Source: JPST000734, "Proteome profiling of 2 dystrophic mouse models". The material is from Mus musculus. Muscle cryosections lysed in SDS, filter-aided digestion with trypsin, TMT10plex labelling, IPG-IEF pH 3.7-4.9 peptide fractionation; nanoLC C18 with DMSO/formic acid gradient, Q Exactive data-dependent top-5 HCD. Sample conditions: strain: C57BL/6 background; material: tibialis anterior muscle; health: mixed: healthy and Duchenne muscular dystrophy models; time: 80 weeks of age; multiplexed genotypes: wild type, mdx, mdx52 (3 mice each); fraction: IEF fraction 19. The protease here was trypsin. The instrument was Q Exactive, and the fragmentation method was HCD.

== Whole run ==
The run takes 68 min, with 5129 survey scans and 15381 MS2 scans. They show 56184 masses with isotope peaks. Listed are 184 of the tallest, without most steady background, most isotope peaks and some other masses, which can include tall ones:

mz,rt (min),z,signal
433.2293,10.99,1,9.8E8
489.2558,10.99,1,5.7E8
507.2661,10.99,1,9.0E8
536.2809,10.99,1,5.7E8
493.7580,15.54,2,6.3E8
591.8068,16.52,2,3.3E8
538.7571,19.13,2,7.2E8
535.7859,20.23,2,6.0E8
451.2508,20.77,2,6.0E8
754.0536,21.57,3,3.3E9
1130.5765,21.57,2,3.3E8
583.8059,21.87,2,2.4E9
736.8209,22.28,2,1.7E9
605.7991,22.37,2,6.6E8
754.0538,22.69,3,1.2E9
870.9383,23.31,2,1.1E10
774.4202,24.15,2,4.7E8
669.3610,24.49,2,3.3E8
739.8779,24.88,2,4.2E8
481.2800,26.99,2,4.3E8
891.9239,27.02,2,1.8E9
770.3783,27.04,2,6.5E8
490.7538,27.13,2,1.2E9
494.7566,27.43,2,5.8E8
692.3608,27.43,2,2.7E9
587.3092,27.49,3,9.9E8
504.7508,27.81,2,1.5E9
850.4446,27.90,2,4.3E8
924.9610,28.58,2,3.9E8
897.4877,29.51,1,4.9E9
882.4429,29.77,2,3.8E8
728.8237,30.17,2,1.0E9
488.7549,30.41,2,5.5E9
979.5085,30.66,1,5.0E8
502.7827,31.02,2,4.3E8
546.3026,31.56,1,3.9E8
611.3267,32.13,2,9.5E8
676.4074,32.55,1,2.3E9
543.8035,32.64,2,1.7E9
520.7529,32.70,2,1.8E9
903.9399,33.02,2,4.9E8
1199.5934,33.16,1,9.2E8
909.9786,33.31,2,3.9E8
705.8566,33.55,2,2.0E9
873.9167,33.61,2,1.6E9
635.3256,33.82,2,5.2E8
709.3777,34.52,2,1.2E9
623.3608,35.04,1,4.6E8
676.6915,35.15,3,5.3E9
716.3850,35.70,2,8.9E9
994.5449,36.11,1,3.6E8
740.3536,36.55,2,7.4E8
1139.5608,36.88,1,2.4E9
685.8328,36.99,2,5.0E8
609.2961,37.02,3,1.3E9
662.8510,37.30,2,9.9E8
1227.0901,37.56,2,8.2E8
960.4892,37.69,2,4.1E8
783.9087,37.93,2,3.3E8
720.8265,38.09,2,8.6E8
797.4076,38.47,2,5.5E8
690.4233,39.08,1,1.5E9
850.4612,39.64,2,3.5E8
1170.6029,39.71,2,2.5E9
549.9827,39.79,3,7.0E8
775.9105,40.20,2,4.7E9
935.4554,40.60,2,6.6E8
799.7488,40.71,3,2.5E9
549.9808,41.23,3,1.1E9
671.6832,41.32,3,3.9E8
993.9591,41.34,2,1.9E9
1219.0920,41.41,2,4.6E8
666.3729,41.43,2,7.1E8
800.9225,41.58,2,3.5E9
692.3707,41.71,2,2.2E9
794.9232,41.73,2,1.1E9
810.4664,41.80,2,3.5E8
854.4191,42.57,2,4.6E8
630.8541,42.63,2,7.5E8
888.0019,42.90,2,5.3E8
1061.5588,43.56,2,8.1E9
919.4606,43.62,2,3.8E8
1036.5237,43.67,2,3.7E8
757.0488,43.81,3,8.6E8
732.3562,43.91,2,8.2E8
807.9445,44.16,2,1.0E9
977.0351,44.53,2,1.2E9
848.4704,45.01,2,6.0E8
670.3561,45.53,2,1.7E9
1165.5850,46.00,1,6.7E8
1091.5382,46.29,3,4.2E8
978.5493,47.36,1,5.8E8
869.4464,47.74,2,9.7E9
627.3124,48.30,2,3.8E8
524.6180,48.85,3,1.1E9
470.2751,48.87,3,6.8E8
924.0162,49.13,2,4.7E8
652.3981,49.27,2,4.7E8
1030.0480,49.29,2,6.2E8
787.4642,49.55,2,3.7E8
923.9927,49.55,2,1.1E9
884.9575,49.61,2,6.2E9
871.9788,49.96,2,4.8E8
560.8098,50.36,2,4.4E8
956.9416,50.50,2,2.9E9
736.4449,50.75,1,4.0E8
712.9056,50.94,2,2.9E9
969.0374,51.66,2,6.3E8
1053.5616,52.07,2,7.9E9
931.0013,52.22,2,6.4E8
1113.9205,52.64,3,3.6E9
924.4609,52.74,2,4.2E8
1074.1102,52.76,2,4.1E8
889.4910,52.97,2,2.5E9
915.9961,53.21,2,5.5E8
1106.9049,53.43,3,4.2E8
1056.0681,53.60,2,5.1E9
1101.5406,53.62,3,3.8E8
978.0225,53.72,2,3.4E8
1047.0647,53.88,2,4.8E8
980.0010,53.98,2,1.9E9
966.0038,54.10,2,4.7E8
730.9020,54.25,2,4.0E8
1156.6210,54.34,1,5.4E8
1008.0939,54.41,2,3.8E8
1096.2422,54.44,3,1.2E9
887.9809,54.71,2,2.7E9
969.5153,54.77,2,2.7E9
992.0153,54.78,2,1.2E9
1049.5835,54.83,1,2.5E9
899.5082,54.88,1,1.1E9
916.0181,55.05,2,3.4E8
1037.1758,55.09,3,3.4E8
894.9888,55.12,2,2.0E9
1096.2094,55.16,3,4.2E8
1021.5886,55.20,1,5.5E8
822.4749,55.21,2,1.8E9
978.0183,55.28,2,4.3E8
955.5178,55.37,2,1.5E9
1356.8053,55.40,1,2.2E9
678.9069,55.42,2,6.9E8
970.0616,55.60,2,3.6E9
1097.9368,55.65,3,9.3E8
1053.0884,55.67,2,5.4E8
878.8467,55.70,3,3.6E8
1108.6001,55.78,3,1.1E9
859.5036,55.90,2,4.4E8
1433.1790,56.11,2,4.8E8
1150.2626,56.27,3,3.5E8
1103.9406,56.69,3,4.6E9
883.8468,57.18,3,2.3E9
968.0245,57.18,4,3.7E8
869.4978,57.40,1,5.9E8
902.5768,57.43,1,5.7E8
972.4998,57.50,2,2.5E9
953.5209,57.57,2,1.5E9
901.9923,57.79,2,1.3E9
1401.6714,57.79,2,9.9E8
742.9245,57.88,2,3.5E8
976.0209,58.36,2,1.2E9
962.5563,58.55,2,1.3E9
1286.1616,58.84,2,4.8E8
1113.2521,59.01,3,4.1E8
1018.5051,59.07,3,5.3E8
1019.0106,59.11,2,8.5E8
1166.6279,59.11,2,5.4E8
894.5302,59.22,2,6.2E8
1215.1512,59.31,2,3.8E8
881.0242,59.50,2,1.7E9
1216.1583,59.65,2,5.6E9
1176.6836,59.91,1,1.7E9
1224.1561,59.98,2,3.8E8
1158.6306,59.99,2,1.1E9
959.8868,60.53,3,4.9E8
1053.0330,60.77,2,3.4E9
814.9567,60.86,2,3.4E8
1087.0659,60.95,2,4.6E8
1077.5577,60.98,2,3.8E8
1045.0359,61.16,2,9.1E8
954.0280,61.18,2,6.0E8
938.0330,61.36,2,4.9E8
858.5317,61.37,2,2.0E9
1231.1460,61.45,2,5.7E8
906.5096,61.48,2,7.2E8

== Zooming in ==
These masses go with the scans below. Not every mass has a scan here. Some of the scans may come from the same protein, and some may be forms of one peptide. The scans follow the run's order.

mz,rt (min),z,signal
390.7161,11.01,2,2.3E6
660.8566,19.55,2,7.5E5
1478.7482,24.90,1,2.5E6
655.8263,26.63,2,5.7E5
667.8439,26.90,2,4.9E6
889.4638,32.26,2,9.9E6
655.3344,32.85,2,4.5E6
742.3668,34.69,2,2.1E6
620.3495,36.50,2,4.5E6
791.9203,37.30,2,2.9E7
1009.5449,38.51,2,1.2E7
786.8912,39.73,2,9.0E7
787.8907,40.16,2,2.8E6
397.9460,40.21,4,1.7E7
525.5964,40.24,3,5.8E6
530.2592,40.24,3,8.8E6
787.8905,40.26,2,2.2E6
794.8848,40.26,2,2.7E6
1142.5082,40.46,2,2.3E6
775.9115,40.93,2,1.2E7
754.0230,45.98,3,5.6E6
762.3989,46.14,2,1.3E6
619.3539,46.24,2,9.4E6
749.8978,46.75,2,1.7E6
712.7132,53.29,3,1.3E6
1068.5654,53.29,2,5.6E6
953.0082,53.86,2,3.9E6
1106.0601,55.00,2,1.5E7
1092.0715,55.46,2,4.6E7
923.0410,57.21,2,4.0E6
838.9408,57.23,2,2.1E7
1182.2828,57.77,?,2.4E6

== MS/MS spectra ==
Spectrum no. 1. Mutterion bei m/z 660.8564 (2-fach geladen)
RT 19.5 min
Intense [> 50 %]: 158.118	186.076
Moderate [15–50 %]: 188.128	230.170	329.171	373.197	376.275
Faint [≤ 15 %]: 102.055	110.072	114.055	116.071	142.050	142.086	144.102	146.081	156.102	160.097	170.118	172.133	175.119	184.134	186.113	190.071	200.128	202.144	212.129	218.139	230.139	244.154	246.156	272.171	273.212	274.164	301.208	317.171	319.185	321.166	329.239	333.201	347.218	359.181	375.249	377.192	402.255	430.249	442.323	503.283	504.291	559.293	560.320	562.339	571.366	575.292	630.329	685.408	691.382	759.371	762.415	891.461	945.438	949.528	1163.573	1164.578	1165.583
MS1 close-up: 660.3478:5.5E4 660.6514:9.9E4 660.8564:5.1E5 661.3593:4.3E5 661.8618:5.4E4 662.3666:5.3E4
Shortlist: no reliable match

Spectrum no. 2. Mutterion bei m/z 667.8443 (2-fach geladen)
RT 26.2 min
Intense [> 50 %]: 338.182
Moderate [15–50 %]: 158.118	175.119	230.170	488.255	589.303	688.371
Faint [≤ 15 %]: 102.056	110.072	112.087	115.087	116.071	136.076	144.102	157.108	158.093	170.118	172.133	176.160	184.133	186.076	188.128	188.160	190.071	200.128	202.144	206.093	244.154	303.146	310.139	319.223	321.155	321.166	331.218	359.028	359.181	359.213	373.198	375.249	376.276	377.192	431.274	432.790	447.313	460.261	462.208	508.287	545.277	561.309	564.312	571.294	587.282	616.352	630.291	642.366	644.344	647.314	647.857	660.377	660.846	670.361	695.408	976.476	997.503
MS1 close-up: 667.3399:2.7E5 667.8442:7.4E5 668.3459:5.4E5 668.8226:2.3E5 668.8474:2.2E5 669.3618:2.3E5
Shortlist: {"(tmt)-EETVPPDYR": "99%"}
Ion assignments: 102.056 E immonium, 112.087 R-NH3 immonium, 136.076 Y immonium, 157.108 y1-H2O, 158.093 y1-NH3, 175.119 y1, 230.170 tag ion, 310.139 int(PPD), 321.155 y2-NH3, 331.218 a1, 338.182 y2, 359.213 b1, 460.261 a2, 488.255 b2, 561.309 a3, 571.294 b3-H2O, 589.303 b3, 630.291 y5-NH3, 647.314 y5, 660.377 a4, 670.361 b4-H2O, 688.371 b4, 976.476 y8, 997.503 b7

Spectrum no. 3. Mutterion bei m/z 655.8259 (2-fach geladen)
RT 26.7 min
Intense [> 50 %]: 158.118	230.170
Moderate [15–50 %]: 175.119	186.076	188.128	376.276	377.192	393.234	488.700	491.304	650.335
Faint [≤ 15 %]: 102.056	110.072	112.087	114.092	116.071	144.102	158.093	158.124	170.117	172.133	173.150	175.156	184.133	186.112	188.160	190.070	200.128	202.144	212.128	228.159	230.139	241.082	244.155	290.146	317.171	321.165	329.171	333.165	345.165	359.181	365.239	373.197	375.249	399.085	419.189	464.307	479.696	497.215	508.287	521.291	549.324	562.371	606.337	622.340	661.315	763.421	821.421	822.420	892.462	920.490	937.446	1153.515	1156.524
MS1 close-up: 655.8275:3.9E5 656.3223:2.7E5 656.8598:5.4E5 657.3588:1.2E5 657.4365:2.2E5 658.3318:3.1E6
Shortlist: {"(tmt)-YQEIEEDR": "99%"}
Ion assignments: 102.056 E immonium, 112.087 R-NH3 immonium, 158.093 y1-NH3, 175.119 y1, 230.170 tag ion, 290.146 y2, 365.239 a1, 393.234 b1, 419.189 y3, 521.291 b2, 622.340 a3, 650.335 b3, 661.315 y5, 763.421 b4, 892.462 b5

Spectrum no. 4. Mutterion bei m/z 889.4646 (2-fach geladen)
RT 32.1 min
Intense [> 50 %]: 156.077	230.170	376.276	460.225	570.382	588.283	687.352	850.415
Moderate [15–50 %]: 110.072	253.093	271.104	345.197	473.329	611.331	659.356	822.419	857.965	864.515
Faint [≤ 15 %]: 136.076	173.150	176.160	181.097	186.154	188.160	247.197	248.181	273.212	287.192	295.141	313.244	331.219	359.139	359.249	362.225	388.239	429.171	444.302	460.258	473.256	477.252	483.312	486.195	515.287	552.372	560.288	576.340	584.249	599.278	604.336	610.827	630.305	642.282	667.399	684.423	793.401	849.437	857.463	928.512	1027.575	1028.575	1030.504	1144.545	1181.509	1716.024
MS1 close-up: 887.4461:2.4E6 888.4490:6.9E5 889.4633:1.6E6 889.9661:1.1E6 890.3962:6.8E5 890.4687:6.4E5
Shortlist: {"(tmt)-DDQVYPM(ox)NPPK(tmt)": "99%"}
Ion assignments: 136.076 Y immonium, 230.170 tag ion, 345.197 b1, 359.139 int(PM(ox)N), 359.249 y1-NH3, 376.276 y1, 460.225 b2, 473.329 y2, 552.372 y3-H2O, 560.288 a3, 570.382 y3, 588.283 b3, 659.356 a4, 667.399 y4-NH3, 684.423 y4, 687.352 b4, 822.419 a5, 850.415 b5, 857.463 precursor-CH4SO²⁺, 864.515 y6-CH4SO, 928.512 y6, 1027.575 y7-CH4SO, 1030.504 b7-CH4SO, 1144.545 b8-CH4SO
Probable co-eluting peptide: (tmt)-TLC(cam)SGTGC(cam)DLGSADH (2+, m/z 890.40): 156.077 y1, 271.104 y2, 429.171 y4, 444.302 b2, 486.195 y5, 599.278 y6, 604.336 b3, 849.437 b6, 1181.509 b9

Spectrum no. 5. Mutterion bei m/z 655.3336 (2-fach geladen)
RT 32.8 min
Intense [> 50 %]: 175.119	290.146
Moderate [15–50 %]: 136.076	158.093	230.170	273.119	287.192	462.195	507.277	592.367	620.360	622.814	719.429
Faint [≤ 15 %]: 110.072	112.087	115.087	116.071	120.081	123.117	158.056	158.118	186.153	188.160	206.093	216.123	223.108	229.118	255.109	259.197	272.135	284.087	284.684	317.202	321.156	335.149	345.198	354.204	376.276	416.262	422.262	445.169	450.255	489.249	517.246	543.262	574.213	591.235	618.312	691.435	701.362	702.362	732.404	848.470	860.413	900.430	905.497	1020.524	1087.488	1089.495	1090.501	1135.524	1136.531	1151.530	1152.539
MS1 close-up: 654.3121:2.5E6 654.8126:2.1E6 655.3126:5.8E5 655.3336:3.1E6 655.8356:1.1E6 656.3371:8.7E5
Shortlist: {"(tmt)-GYGLVEGDDR": "99%"}
Ion assignments: 112.087 R-NH3 immonium, 136.076 Y immonium, 158.093 y1-NH3, 175.119 y1, 229.118 int(VE), 230.170 tag ion, 259.197 a1, 272.135 y2-H2O, 273.119 y2-NH3, 287.192 b1, 290.146 y2, 422.262 a2, 445.169 y4-NH3, 450.255 b2, 462.195 y4, 507.277 b3, 574.213 y5-NH3, 591.235 y5, 592.367 a4, 620.360 b4, 691.435 a5, 719.429 b5, 848.470 b6, 860.413 y8, 905.497 b7, 1020.524 b8

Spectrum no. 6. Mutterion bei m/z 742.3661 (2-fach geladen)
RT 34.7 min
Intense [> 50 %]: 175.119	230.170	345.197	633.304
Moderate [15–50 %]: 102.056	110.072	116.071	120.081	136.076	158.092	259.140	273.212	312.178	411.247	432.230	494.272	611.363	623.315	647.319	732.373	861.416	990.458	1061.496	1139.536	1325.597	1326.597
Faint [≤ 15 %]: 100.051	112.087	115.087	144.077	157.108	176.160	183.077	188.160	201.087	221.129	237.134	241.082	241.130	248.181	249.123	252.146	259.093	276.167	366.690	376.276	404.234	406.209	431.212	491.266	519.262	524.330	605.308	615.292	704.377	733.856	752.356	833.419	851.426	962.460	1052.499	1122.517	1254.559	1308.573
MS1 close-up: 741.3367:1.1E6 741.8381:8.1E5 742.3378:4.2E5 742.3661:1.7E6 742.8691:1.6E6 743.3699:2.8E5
Shortlist: {"(tmt)-DSSNVEEAFTR": "99%"}
Ion assignments: 102.056 E immonium, 112.087 R-NH3 immonium, 120.081 F immonium, 157.108 y1-H2O, 158.092 y1-NH3, 175.119 y1, 183.077 int(EA-H2O), 201.087 int(EA), 221.129 int(FT-CO), 230.170 tag ion, 241.082 int(EE-H2O), 249.123 int(FT), 259.093 int(EE), 259.140 y2-NH3, 276.167 y2, 345.197 b1, 404.234 a2, 406.209 y3-NH3, 432.230 b2, 491.266 a3, 494.272 y4, 519.262 b3, 605.308 y5-H2O, 615.292 b4-H2O, 623.315 y5, 633.304 b4, 704.377 a5, 732.373 b5, 733.856 precursor-NH3²⁺, 752.356 y6, 833.419 y7-H2O, 851.426 y7, 861.416 b6, 962.460 a7, 990.458 b7, 1052.499 y9, 1061.496 b8, 1122.517 y10-NH3, 1139.536 y10

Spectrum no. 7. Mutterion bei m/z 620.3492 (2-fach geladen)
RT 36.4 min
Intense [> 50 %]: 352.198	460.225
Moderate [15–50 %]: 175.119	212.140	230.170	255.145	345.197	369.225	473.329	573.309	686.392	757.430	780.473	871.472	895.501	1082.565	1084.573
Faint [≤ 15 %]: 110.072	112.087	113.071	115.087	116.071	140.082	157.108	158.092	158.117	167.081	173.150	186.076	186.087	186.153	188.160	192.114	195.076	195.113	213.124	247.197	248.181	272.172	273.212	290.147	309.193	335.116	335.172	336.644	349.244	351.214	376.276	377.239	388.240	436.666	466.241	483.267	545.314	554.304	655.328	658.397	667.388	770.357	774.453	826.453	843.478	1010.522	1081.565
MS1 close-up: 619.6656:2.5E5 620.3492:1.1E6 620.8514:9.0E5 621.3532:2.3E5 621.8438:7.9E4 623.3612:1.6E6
Shortlist: {"(tmt)-DDILANPPR": "99%"}
Ion assignments: 112.087 R-NH3 immonium, 157.108 y1-H2O, 158.092 y1-NH3, 175.119 y1, 186.087 int(AN), 195.113 int(PP), 230.170 tag ion, 255.145 y2-NH3, 272.172 y2, 345.197 b1, 351.214 y3-H2O, 352.198 y3-NH3, 369.225 y3, 460.225 b2, 466.241 y4-NH3, 483.267 y4, 545.314 a3, 554.304 y5, 573.309 b3, 658.397 a4, 667.388 y6, 686.392 b4, 757.430 b5, 780.473 y7, 843.478 a6, 871.472 b6, 895.501 y8

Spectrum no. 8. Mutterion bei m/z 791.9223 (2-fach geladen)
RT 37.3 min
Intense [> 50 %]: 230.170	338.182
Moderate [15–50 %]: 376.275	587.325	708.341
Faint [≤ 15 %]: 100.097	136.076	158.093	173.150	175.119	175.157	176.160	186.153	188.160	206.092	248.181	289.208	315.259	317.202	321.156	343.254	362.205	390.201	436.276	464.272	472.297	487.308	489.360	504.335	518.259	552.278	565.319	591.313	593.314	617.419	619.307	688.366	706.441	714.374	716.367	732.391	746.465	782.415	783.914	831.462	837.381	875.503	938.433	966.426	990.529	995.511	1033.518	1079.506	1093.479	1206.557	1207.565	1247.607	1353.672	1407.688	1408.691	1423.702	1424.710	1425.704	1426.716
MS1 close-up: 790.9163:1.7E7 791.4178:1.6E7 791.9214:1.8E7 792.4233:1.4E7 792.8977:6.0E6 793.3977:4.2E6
Shortlist: {"(tmt)-SFEDEEIQK(tmt)": "99%"}
Ion assignments: 230.170 tag ion, 289.208 a1, 317.202 b1, 376.275 y1, 436.276 a2, 464.272 b2, 487.308 y2-NH3, 504.335 y2, 565.319 a3, 593.314 b3, 617.419 y3, 708.341 b4, 746.465 y4, 837.381 b5, 875.503 y5, 938.433 a6, 966.426 b6, 990.529 y6, 1079.506 b7, 1207.565 b8

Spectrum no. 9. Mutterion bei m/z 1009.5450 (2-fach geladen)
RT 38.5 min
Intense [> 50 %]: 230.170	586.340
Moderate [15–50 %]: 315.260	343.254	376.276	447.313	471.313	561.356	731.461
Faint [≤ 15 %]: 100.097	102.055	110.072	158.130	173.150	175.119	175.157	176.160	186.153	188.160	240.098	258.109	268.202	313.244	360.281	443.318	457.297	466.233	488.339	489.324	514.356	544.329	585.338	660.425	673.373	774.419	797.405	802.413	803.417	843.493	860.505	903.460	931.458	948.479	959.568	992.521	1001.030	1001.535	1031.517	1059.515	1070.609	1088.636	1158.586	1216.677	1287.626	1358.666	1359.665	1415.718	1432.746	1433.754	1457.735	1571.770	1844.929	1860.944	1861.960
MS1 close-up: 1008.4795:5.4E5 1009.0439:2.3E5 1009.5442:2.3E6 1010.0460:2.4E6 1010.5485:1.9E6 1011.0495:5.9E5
Shortlist: {"(tmt)-LQDSEEQVEAVNAK(tmt)": "99%"}
Ion assignments: 102.055 E immonium, 230.170 tag ion, 240.098 int(EQ-H2O), 258.109 int(EQ), 315.260 a1, 343.254 b1, 376.276 y1, 443.318 a2, 447.313 y2, 471.313 b2, 561.356 y3, 586.340 b3, 660.425 y4, 673.373 b4, 731.461 y5, 774.419 a5, 802.413 b5, 803.417 b5 13C, 860.505 y6, 903.460 a6, 931.458 b6, 959.568 y7, 1001.030 precursor-NH3²⁺, 1001.535 precursor-NH3²⁺ 13C, 1031.517 a7, 1059.515 b7, 1070.609 y8-NH3, 1158.586 b8, 1216.677 y9, 1287.626 b9, 1358.666 b10, 1359.665 b10 13C, 1415.718 y11-NH3, 1432.746 y11, 1433.754 y11 13C, 1457.735 b11, 1571.770 b12

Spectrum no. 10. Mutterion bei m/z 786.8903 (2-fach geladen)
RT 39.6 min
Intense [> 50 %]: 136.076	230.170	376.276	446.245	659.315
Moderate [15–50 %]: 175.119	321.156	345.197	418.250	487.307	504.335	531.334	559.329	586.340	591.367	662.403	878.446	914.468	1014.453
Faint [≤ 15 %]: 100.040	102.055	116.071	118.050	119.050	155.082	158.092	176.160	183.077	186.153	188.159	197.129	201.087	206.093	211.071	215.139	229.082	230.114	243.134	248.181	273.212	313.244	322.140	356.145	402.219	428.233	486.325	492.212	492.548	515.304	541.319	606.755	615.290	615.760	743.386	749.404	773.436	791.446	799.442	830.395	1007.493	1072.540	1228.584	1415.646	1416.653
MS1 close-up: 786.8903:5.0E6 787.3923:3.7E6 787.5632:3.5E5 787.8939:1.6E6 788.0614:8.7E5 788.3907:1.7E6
Shortlist: {"(tmt)-DTLPE(me)DTGYYR": "85%"}
Ion assignments: 136.076 Y immonium, 158.092 y1-NH3, 175.119 y1, 197.129 int(TL-H2O), 215.139 int(TL), 230.170 tag ion, 321.156 y2-NH3, 322.140 int(TGY), 345.197 b1, 356.145 int(PE(me)D), 418.250 a2, 428.233 b2-H2O, 446.245 b2, 531.334 a3, 541.319 b3-H2O, 559.329 b3, 659.315 y5, 799.442 b5, 914.468 b6, 1014.453 y8, 1072.540 b8, 1228.584 y10

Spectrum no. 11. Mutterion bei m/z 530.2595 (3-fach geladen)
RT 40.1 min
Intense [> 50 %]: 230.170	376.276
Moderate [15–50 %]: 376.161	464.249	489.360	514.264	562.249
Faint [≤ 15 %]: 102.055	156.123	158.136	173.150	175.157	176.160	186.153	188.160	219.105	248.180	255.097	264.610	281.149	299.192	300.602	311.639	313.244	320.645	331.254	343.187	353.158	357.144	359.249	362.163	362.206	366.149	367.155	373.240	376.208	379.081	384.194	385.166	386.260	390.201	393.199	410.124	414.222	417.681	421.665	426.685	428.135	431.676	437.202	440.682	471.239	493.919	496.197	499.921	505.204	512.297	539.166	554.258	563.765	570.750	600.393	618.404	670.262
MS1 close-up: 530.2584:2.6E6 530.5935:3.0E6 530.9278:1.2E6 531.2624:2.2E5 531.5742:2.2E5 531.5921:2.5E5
Shortlist: {"(tmt)-C(cam)GDLEEELK(tmt) plus a calcium ion in place of two protons (+37.947 Da), site not determined": "90%"}
Ion assignments: 102.055 E immonium, 230.170 tag ion, 359.249 y1-NH3, 362.206 a1, 376.276 y1, 384.194 y4-H2O²⁺, 390.201 b1, 393.199 y4²⁺, 410.124 int(LEE(ca)), 489.360 y2, 514.264 y6²⁺, 539.166 int(LEE(ca)E), 562.249 b3, 600.393 y3-H2O, 618.404 y3

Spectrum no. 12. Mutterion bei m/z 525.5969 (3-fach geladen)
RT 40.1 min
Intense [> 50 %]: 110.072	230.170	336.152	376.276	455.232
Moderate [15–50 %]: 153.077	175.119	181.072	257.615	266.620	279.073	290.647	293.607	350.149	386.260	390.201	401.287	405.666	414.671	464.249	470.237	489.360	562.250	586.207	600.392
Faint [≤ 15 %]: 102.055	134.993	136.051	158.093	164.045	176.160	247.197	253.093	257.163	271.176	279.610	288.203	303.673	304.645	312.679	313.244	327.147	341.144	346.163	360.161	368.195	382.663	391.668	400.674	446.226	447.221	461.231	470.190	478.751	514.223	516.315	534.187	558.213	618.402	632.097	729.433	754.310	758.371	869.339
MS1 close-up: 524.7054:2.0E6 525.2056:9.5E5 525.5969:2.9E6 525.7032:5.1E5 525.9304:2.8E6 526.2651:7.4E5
Against scan 11, the neutral mass is about 13.99 Da lighter. Recurring here: that scan's b1, y1, y2 and y3.
Shortlist: {"(tmt)-C(cam)GDLEEELK(tmt) with an aluminium ion in place of three protons (+23.958 Da); the site is not settled": "90%"}
Ion assignments: 102.055 E immonium, 230.170 tag ion, 376.276 y1, 390.201 b1, 447.221 b2, 489.360 y2, 558.213 a3, 586.207 b3, 600.392 y3-H2O, 618.402 y3, 729.433 y4-H2O

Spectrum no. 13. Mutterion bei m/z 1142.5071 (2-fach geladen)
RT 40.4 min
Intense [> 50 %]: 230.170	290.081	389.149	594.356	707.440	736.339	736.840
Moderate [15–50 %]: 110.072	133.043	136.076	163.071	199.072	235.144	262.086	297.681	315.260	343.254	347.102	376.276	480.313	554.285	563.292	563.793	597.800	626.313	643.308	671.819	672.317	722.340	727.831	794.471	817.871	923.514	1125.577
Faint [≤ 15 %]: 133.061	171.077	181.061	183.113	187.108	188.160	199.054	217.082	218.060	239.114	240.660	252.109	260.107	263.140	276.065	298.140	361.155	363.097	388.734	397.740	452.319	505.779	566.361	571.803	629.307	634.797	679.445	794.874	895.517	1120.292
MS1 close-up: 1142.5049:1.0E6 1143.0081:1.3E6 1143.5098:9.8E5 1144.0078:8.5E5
Shortlist: {"(tmt)-IHNLSESDC(cam)GEYVC(cam)EVSG": "99%"}
Ion assignments: 110.072 H immonium, 133.043 C(cam) immonium, 136.076 Y immonium, 163.071 y2, 230.170 tag ion, 315.260 a1, 343.254 b1, 347.102 int(C(cam)GE), 363.097 int(SDC(cam)), 389.149 int(VC(cam)E), 452.319 a2, 480.313 b2, 566.361 a3, 594.356 b3, 634.797 b9-NH3²⁺, 643.308 b9²⁺, 671.819 b10²⁺, 672.317 b10²⁺ 13C, 679.445 a4, 707.440 b4, 727.831 b11-NH3²⁺, 736.339 b11²⁺, 736.840 b11²⁺ 13C, 794.471 b5, 817.871 b12²⁺, 895.517 a6, 923.514 b6, 1125.577 b8

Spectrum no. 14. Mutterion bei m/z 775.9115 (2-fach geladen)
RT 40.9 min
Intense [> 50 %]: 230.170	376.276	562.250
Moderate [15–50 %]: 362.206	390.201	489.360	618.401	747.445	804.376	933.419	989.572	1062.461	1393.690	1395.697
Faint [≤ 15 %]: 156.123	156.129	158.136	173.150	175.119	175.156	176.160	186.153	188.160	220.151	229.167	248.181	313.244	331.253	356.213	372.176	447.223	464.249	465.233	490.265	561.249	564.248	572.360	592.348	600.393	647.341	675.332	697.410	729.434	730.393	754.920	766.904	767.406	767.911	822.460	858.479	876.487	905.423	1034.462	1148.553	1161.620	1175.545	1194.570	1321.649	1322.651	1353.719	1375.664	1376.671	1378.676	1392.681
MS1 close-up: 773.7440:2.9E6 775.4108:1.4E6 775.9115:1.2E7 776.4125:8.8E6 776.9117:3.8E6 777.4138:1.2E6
Compared with scan 12, this peptide measures about 23.96 Da lighter. Shared peaks include that scan's b1, b2, y1, y2 and y3. Moved by the same mass: that scan's b3 to 562.250.
Shortlist: {"(tmt)-C(cam)GDLEEELK(tmt)": "99%"}
Ion assignments: 230.170 tag ion, 362.206 a1, 372.176 int(LEE), 376.276 y1, 390.201 b1, 447.223 b2, 489.360 y2, 562.250 b3, 600.393 y3-H2O, 618.401 y3, 647.341 a4, 675.332 b4, 729.434 y4-H2O, 747.445 y4, 766.904 precursor-H2O²⁺, 804.376 b5, 858.479 y5-H2O, 876.487 y5, 905.423 a6, 933.419 b6, 989.572 y6, 1034.462 a7, 1062.461 b7, 1161.620 y8, 1175.545 b8

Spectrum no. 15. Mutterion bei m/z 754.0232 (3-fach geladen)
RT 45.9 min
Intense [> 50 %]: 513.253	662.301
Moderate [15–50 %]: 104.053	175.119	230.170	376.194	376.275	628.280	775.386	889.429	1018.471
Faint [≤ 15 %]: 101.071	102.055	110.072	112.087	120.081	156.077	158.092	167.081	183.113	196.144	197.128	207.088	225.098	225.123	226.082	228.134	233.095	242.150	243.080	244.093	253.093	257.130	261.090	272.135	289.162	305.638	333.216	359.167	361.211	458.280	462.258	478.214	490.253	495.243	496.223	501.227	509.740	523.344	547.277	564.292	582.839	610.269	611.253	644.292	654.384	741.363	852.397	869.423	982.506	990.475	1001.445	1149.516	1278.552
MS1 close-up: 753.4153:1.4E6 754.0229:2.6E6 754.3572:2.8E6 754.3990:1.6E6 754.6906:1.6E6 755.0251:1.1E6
Shortlist: {"(tmt)-MEGDLNEMEIQLN(deam)HSNR": "99%"}
Ion assignments: 101.071 Q immonium, 102.055 E immonium, 104.053 M immonium, 110.072 H immonium, 112.087 R-NH3 immonium, 158.092 y1-NH3, 175.119 y1, 207.088 int(HS-H2O), 225.098 int(HS), 226.082 int(NE-H2O), 228.134 int(LN), 230.170 tag ion, 233.095 int(EM-CO), 242.150 int(IQ), 243.080 int(EM-H2O), 244.093 int(NE), 253.093 int(N(deam)H), 257.130 y4²⁺, 261.090 int(EM), 272.135 y2-NH3, 289.162 y2, 305.638 y5-H2O²⁺, 333.216 a1, 359.167 y3-NH3, 361.211 b1, 376.194 y3, 462.258 a2, 490.253 b2, 495.243 y4-H2O, 496.223 y4-NH3, 513.253 y4, 547.277 b3, 610.269 y5-H2O, 611.253 y5-NH3, 628.280 y5, 644.292 b4-H2O, 662.301 b4, 741.363 y6, 775.386 b5, 852.397 y7-NH3, 869.423 y7, 889.429 b6, 982.506 y8, 990.475 a7, 1001.445 b7-NH3, 1018.471 b7, 1149.516 b8, 1278.552 b9

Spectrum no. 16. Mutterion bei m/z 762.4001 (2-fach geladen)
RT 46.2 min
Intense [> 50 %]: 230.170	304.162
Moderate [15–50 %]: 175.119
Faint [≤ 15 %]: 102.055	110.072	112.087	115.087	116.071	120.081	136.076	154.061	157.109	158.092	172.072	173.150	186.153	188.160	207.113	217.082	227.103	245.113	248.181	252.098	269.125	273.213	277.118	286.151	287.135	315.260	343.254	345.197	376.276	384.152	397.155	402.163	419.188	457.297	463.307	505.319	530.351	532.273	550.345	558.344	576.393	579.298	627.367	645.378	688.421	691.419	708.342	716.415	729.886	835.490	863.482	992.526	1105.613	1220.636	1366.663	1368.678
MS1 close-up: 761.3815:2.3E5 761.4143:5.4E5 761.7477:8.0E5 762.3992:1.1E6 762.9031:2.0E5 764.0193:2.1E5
Shortlist: {"(tmt)-INTSAFELN(deam)ER": "99%"}
Ion assignments: 102.055 E immonium, 112.087 R-NH3 immonium, 120.081 F immonium, 157.109 y1-H2O, 158.092 y1-NH3, 175.119 y1, 230.170 tag ion, 277.118 int(FE), 286.151 y2-H2O, 287.135 y2-NH3, 304.162 y2, 315.260 a1, 343.254 b1, 402.163 y3-NH3, 419.188 y3, 457.297 b2, 530.351 a3, 532.273 y4, 558.344 b3, 627.367 b4-H2O, 645.378 b4, 688.421 a5, 716.415 b5, 835.490 a6, 863.482 b6, 992.526 b7, 1105.613 b8, 1220.636 b9

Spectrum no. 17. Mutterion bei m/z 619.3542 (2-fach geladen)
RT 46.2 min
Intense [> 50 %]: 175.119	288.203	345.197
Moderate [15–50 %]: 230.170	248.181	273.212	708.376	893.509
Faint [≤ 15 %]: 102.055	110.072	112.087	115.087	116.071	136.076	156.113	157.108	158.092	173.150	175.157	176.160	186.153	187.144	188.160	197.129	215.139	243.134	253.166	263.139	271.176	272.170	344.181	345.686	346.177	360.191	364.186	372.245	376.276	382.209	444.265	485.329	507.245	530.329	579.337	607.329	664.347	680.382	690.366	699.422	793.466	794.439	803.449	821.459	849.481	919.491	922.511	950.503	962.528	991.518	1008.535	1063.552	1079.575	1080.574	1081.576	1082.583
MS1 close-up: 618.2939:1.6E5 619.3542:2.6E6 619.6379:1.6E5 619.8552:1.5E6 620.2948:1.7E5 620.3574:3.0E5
Shortlist: {"(tmt)-N(deam)VYTLEIR": "99%"}
Ion assignments: 102.055 E immonium, 112.087 R-NH3 immonium, 136.076 Y immonium, 157.108 y1-H2O, 158.092 y1-NH3, 175.119 y1, 187.144 int(TL-CO), 197.129 int(TL-H2O), 215.139 int(TL), 230.170 tag ion, 243.134 int(LE), 263.139 int(VY), 271.176 y2-NH3, 288.203 y2, 344.181 int(TLE), 345.197 b1, 346.177 int(VYT-H2O), 364.186 int(VYT), 444.265 b2, 507.245 int(YTLE), 530.329 y4, 579.337 a3, 607.329 b3, 680.382 a4, 690.366 b4-H2O, 708.376 b4, 793.466 a5, 794.439 y6, 803.449 b5-H2O, 821.459 b5, 893.509 y7, 922.511 a6, 950.503 b6

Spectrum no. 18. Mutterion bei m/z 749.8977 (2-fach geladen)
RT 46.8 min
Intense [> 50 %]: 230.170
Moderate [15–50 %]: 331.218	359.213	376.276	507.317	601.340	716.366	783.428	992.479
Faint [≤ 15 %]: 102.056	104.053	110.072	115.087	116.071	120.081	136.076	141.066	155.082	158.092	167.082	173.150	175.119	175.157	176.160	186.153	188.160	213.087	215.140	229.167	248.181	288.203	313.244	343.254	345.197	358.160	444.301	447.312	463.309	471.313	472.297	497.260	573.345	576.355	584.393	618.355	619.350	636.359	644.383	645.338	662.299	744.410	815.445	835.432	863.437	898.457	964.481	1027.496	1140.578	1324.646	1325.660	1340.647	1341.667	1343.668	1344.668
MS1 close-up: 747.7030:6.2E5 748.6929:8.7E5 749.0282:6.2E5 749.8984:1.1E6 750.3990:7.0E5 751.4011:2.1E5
Shortlist: {"(tmt)-ELEDFEMK(tmt)": "99%"}
Ion assignments: 102.056 E immonium, 104.053 M immonium, 120.081 F immonium, 230.170 tag ion, 331.218 a1, 358.160 int(LED), 359.213 b1, 376.276 y1, 444.301 a2, 472.297 b2, 507.317 y2, 573.345 a3, 601.340 b3, 618.355 y3-H2O, 636.359 y3, 716.366 b4, 783.428 y4, 863.437 b5, 898.457 y5, 964.481 a6, 992.479 b6, 1027.496 y6, 1140.578 y7

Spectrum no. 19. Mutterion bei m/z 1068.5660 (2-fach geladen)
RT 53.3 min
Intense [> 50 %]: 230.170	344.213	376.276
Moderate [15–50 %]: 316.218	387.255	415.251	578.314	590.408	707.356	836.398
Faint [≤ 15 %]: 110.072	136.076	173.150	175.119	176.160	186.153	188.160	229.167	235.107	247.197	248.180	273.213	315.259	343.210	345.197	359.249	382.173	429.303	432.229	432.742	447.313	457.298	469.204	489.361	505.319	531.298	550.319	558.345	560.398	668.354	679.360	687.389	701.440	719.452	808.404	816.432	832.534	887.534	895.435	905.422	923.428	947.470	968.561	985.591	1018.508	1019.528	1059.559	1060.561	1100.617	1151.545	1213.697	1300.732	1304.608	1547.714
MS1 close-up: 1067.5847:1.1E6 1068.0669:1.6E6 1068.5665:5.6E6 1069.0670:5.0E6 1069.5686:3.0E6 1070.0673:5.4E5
Shortlist: {"(tmt)-NAYEESLDH(ox)LETLK(tmt)": "90%"}
Ion assignments: 110.072 H immonium, 136.076 Y immonium, 230.170 tag ion, 235.107 int(AY), 316.218 a1, 344.213 b1, 359.249 y1-NH3, 376.276 y1, 382.173 int(LDH(ox)), 387.255 a2, 415.251 b2, 469.204 int(SLDH(ox)), 489.361 y2, 550.319 a3, 578.314 b3, 590.408 y3, 679.360 a4, 701.440 y4-H2O, 707.356 b4, 719.452 y4, 808.404 a5, 832.534 y5, 836.398 b5, 895.435 a6, 905.422 b6-H2O, 923.428 b6, 968.561 y6-NH3, 985.591 y6, 1018.508 b7-H2O, 1059.559 precursor-H2O²⁺, 1100.617 y7, 1151.545 b8, 1213.697 y8, 1300.732 y9, 1304.608 b9

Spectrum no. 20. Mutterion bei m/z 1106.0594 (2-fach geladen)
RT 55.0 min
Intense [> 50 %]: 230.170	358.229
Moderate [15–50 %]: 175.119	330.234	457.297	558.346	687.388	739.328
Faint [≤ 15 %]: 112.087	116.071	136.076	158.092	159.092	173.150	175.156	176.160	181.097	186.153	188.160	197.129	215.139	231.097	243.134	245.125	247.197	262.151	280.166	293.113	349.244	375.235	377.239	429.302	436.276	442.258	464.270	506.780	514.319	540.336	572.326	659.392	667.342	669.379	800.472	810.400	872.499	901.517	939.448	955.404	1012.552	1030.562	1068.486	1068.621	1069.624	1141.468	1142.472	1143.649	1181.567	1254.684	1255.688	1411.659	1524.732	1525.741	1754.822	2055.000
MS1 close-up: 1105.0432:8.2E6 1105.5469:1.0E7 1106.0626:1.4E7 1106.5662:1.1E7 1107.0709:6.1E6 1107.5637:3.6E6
Shortlist: {"(tmt)-QVTEITEIEEE(me)YEISR": "85%"}
Ion assignments: 112.087 R-NH3 immonium, 136.076 Y immonium, 158.092 y1-NH3, 175.119 y1, 197.129 int(IT-H2O), 215.139 int(IT), 230.170 tag ion, 231.097 int(TE), 243.134 int(EI), 245.125 y2-NH3, 262.151 y2, 293.113 int(YE), 330.234 a1, 358.229 b1, 375.235 y3, 429.302 a2, 457.297 b2, 540.336 b3-H2O, 558.346 b3, 659.392 a4, 667.342 y5, 669.379 b4-H2O, 687.388 b4, 800.472 b5, 810.400 y6, 901.517 b6, 939.448 y7, 1012.552 b7-H2O, 1030.562 b7, 1068.486 y8, 1143.649 b8, 1181.567 y9, 1254.684 b9-H2O, 1255.688 b9-H2O 13C, 1411.659 y11, 1524.732 y12, 1525.741 y12 13C, 1754.822 y14

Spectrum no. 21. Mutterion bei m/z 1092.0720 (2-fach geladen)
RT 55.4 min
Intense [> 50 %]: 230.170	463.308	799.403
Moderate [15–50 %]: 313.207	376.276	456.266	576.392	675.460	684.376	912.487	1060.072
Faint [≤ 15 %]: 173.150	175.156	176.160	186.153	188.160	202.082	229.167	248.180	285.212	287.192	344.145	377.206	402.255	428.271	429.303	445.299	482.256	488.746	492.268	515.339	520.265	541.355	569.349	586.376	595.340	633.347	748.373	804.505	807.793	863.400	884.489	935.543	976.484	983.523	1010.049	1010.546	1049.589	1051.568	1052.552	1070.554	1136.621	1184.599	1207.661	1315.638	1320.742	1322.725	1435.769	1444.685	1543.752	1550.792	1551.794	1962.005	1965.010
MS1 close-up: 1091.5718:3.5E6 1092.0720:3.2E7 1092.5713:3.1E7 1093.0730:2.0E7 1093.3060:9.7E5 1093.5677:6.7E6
Shortlist: {"(tmt)-M(ox)E(me)IDDLASNMEVISK(tmt)": "90%"}
Ion assignments: 230.170 tag ion, 344.145 int(IDD), 376.276 y1, 377.206 b1, 445.299 y2-H2O, 456.266 b2-CH4SO, 463.308 y2, 492.268 a2, 520.265 b2, 569.349 b3-CH4SO, 576.392 y3, 633.347 b3, 675.460 y4, 684.376 b4-CH4SO, 748.373 b4, 799.403 b5-CH4SO, 804.505 y5, 863.400 b5, 912.487 b6-CH4SO, 935.543 y6, 976.484 b6, 983.523 b7-CH4SO, 1049.589 y7, 1060.072 precursor-CH4SO²⁺, 1070.554 b8-CH4SO, 1136.621 y8, 1184.599 b9-CH4SO, 1207.661 y9, 1315.638 b10-CH4SO, 1320.742 y10, 1435.769 y11, 1444.685 b11-CH4SO, 1543.752 b12-CH4SO, 1550.792 y12, 1551.794 y12 13C

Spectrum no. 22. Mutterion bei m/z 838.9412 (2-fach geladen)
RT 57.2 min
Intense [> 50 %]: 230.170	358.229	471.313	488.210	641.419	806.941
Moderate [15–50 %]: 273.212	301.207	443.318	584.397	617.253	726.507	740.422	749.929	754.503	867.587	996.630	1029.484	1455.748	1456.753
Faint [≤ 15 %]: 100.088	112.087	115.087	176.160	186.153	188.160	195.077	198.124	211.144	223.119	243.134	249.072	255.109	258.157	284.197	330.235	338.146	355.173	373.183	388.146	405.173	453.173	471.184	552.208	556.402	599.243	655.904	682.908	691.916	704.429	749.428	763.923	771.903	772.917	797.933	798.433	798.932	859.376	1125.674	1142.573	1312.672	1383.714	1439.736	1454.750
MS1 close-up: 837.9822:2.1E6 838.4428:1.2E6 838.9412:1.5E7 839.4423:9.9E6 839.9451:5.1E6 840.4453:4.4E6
Shortlist: {"(tmt)-AGLLGLLEEM(ox)RDD": "99%"}
Ion assignments: 112.087 R-NH3 immonium, 230.170 tag ion, 243.134 int(LE), 249.072 y2, 273.212 a1, 284.197 int(GLL), 301.207 b1, 330.235 a2, 358.229 b2, 388.146 y3-NH3, 405.173 y3, 443.318 a3, 471.313 b3, 488.210 y4-CH4SO, 552.208 y4, 556.402 a4, 584.397 b4, 617.253 y5-CH4SO, 641.419 b5, 726.507 a6, 754.503 b6, 806.941 precursor-CH4SO²⁺, 859.376 y7-CH4SO, 867.587 b7, 996.630 b8, 1029.484 y9-CH4SO, 1125.674 b9, 1142.573 y10-CH4SO, 1312.672 y12-CH4SO

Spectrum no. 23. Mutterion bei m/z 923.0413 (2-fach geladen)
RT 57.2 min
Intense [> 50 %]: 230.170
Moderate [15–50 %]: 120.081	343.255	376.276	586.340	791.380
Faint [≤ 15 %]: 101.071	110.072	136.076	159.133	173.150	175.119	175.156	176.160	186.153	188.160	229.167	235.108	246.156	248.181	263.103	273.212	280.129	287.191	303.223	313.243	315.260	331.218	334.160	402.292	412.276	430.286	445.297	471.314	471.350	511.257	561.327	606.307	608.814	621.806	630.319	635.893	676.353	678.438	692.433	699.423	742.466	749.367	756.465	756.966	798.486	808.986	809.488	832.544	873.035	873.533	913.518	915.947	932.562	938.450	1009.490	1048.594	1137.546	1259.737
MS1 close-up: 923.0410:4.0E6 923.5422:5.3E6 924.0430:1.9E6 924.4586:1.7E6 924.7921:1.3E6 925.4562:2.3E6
Shortlist: {"(tmt)-LQDLVDK(succ)LQSK(tmt)": "90%"}
Ion assignments: 101.071 Q immonium, 230.170 tag ion, 315.260 a1, 343.255 b1, 376.276 y1, 445.297 y2-H2O, 471.314 b2, 586.340 b3, 699.423 b4, 798.486 b5, 913.518 b6, 932.562 y5, 1259.737 y8

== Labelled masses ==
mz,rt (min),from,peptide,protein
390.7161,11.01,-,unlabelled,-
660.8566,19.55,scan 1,unlabelled,-
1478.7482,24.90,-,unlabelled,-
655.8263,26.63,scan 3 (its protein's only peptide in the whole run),(tmt)-YQEIEEDR,Ccdc9 (or a close relative) (rests on one peptide)
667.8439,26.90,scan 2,(tmt)-EETVPPDYR,Cast
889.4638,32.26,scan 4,(tmt)-DDQVYPM(ox)NPPK(tmt),Myh1
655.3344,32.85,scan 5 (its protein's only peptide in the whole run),(tmt)-GYGLVEGDDR,Svil (rests on one peptide)
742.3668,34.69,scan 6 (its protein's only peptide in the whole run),(tmt)-DSSNVEEAFTR,Rab43 (rests on one peptide)
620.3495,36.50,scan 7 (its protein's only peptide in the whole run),(tmt)-DDILANPPR,Col18a1 (rests on one peptide)
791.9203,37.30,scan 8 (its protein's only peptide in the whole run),(tmt)-SFEDEEIQK(tmt),Akap8 (rests on one peptide)
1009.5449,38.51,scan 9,(tmt)-LQDSEEQVEAVNAK(tmt),Myh3
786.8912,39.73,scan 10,(tmt)-DTLPE(me)DTGYYR,Ttn
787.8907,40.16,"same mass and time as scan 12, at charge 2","(tmt)-C(cam)GDLEEELK(tmt) plus an aluminium ion in place of three protons (+23.958 Da), site not determined",Tpm2 (or a close relative)
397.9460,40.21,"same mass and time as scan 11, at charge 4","(tmt)-C(cam)GDLEEELK(tmt) plus a calcium ion in place of two protons (+37.947 Da), site not determined",Tpm2 (or a close relative)
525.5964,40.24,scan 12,"(tmt)-C(cam)GDLEEELK(tmt) plus an aluminium ion in place of three protons (+23.958 Da), site not determined",Tpm2 (or a close relative)
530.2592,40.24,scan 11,(tmt)-C(cam)GDLEEELK(tmt) with a calcium ion in place of two protons (+37.947 Da); the site is not settled,Tpm2 (or a close relative)
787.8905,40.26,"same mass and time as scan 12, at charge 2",(tmt)-C(cam)GDLEEELK(tmt) with an aluminium ion in place of three protons (+23.958 Da); the site is not settled,Tpm2 (or a close relative)
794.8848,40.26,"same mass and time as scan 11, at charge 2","(tmt)-C(cam)GDLEEELK(tmt) plus a calcium ion in place of two protons (+37.947 Da), site not determined",Tpm2 (or a close relative)
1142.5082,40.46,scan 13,(tmt)-IHNLSESDC(cam)GEYVC(cam)EVSG,Ttn
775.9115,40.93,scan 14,(tmt)-C(cam)GDLEEELK(tmt),Tpm2 (or a close relative)
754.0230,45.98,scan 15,(tmt)-MEGDLNEMEIQLN(deam)HSNR,Myh1 (or a close relative)
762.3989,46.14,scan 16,(tmt)-INTSAFELN(deam)ER,Ttn
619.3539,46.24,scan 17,(tmt)-N(deam)VYTLEIR,Ttn
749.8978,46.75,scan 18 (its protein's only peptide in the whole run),(tmt)-ELEDFEMK(tmt),Abcf2 (rests on one peptide)
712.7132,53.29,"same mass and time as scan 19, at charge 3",(tmt)-NAYEESLDH(ox)LETLK(tmt),Myh1
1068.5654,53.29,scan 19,(tmt)-NAYEESLDH(ox)LETLK(tmt),Myh1
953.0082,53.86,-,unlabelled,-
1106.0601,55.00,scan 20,(tmt)-QVTEITEIEEE(me)YEISR,Ttn
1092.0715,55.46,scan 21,(tmt)-M(ox)E(me)IDDLASNMEVISK(tmt),Myh1
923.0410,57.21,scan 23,(tmt)-LQDLVDK(succ)LQSK(tmt),Myh1
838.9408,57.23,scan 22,(tmt)-AGLLGLLEEM(ox)RDD,Myh1 (or a close relative)
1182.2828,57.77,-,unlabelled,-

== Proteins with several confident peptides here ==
- Scans 4, 15, 19, 21, 22 and 23: 6 peptides of Myosin-1 (Myh1, Q5SX40). These scans cover residues 74-84, 774-786, 1233-1247, 1493-1506, 1625-1641 and 1871-1881 of its 1942 residues. 2 of the peptides could also come from a close relative.
- Scans 10, 13, 16, 17 and 20: 5 peptides of Titin (Ttn, A2ASS6). These scans cover residues 33125-33135, 33645-33655, 34029-34044, 34567-34584 and 34976-34983 of its 35213 residues.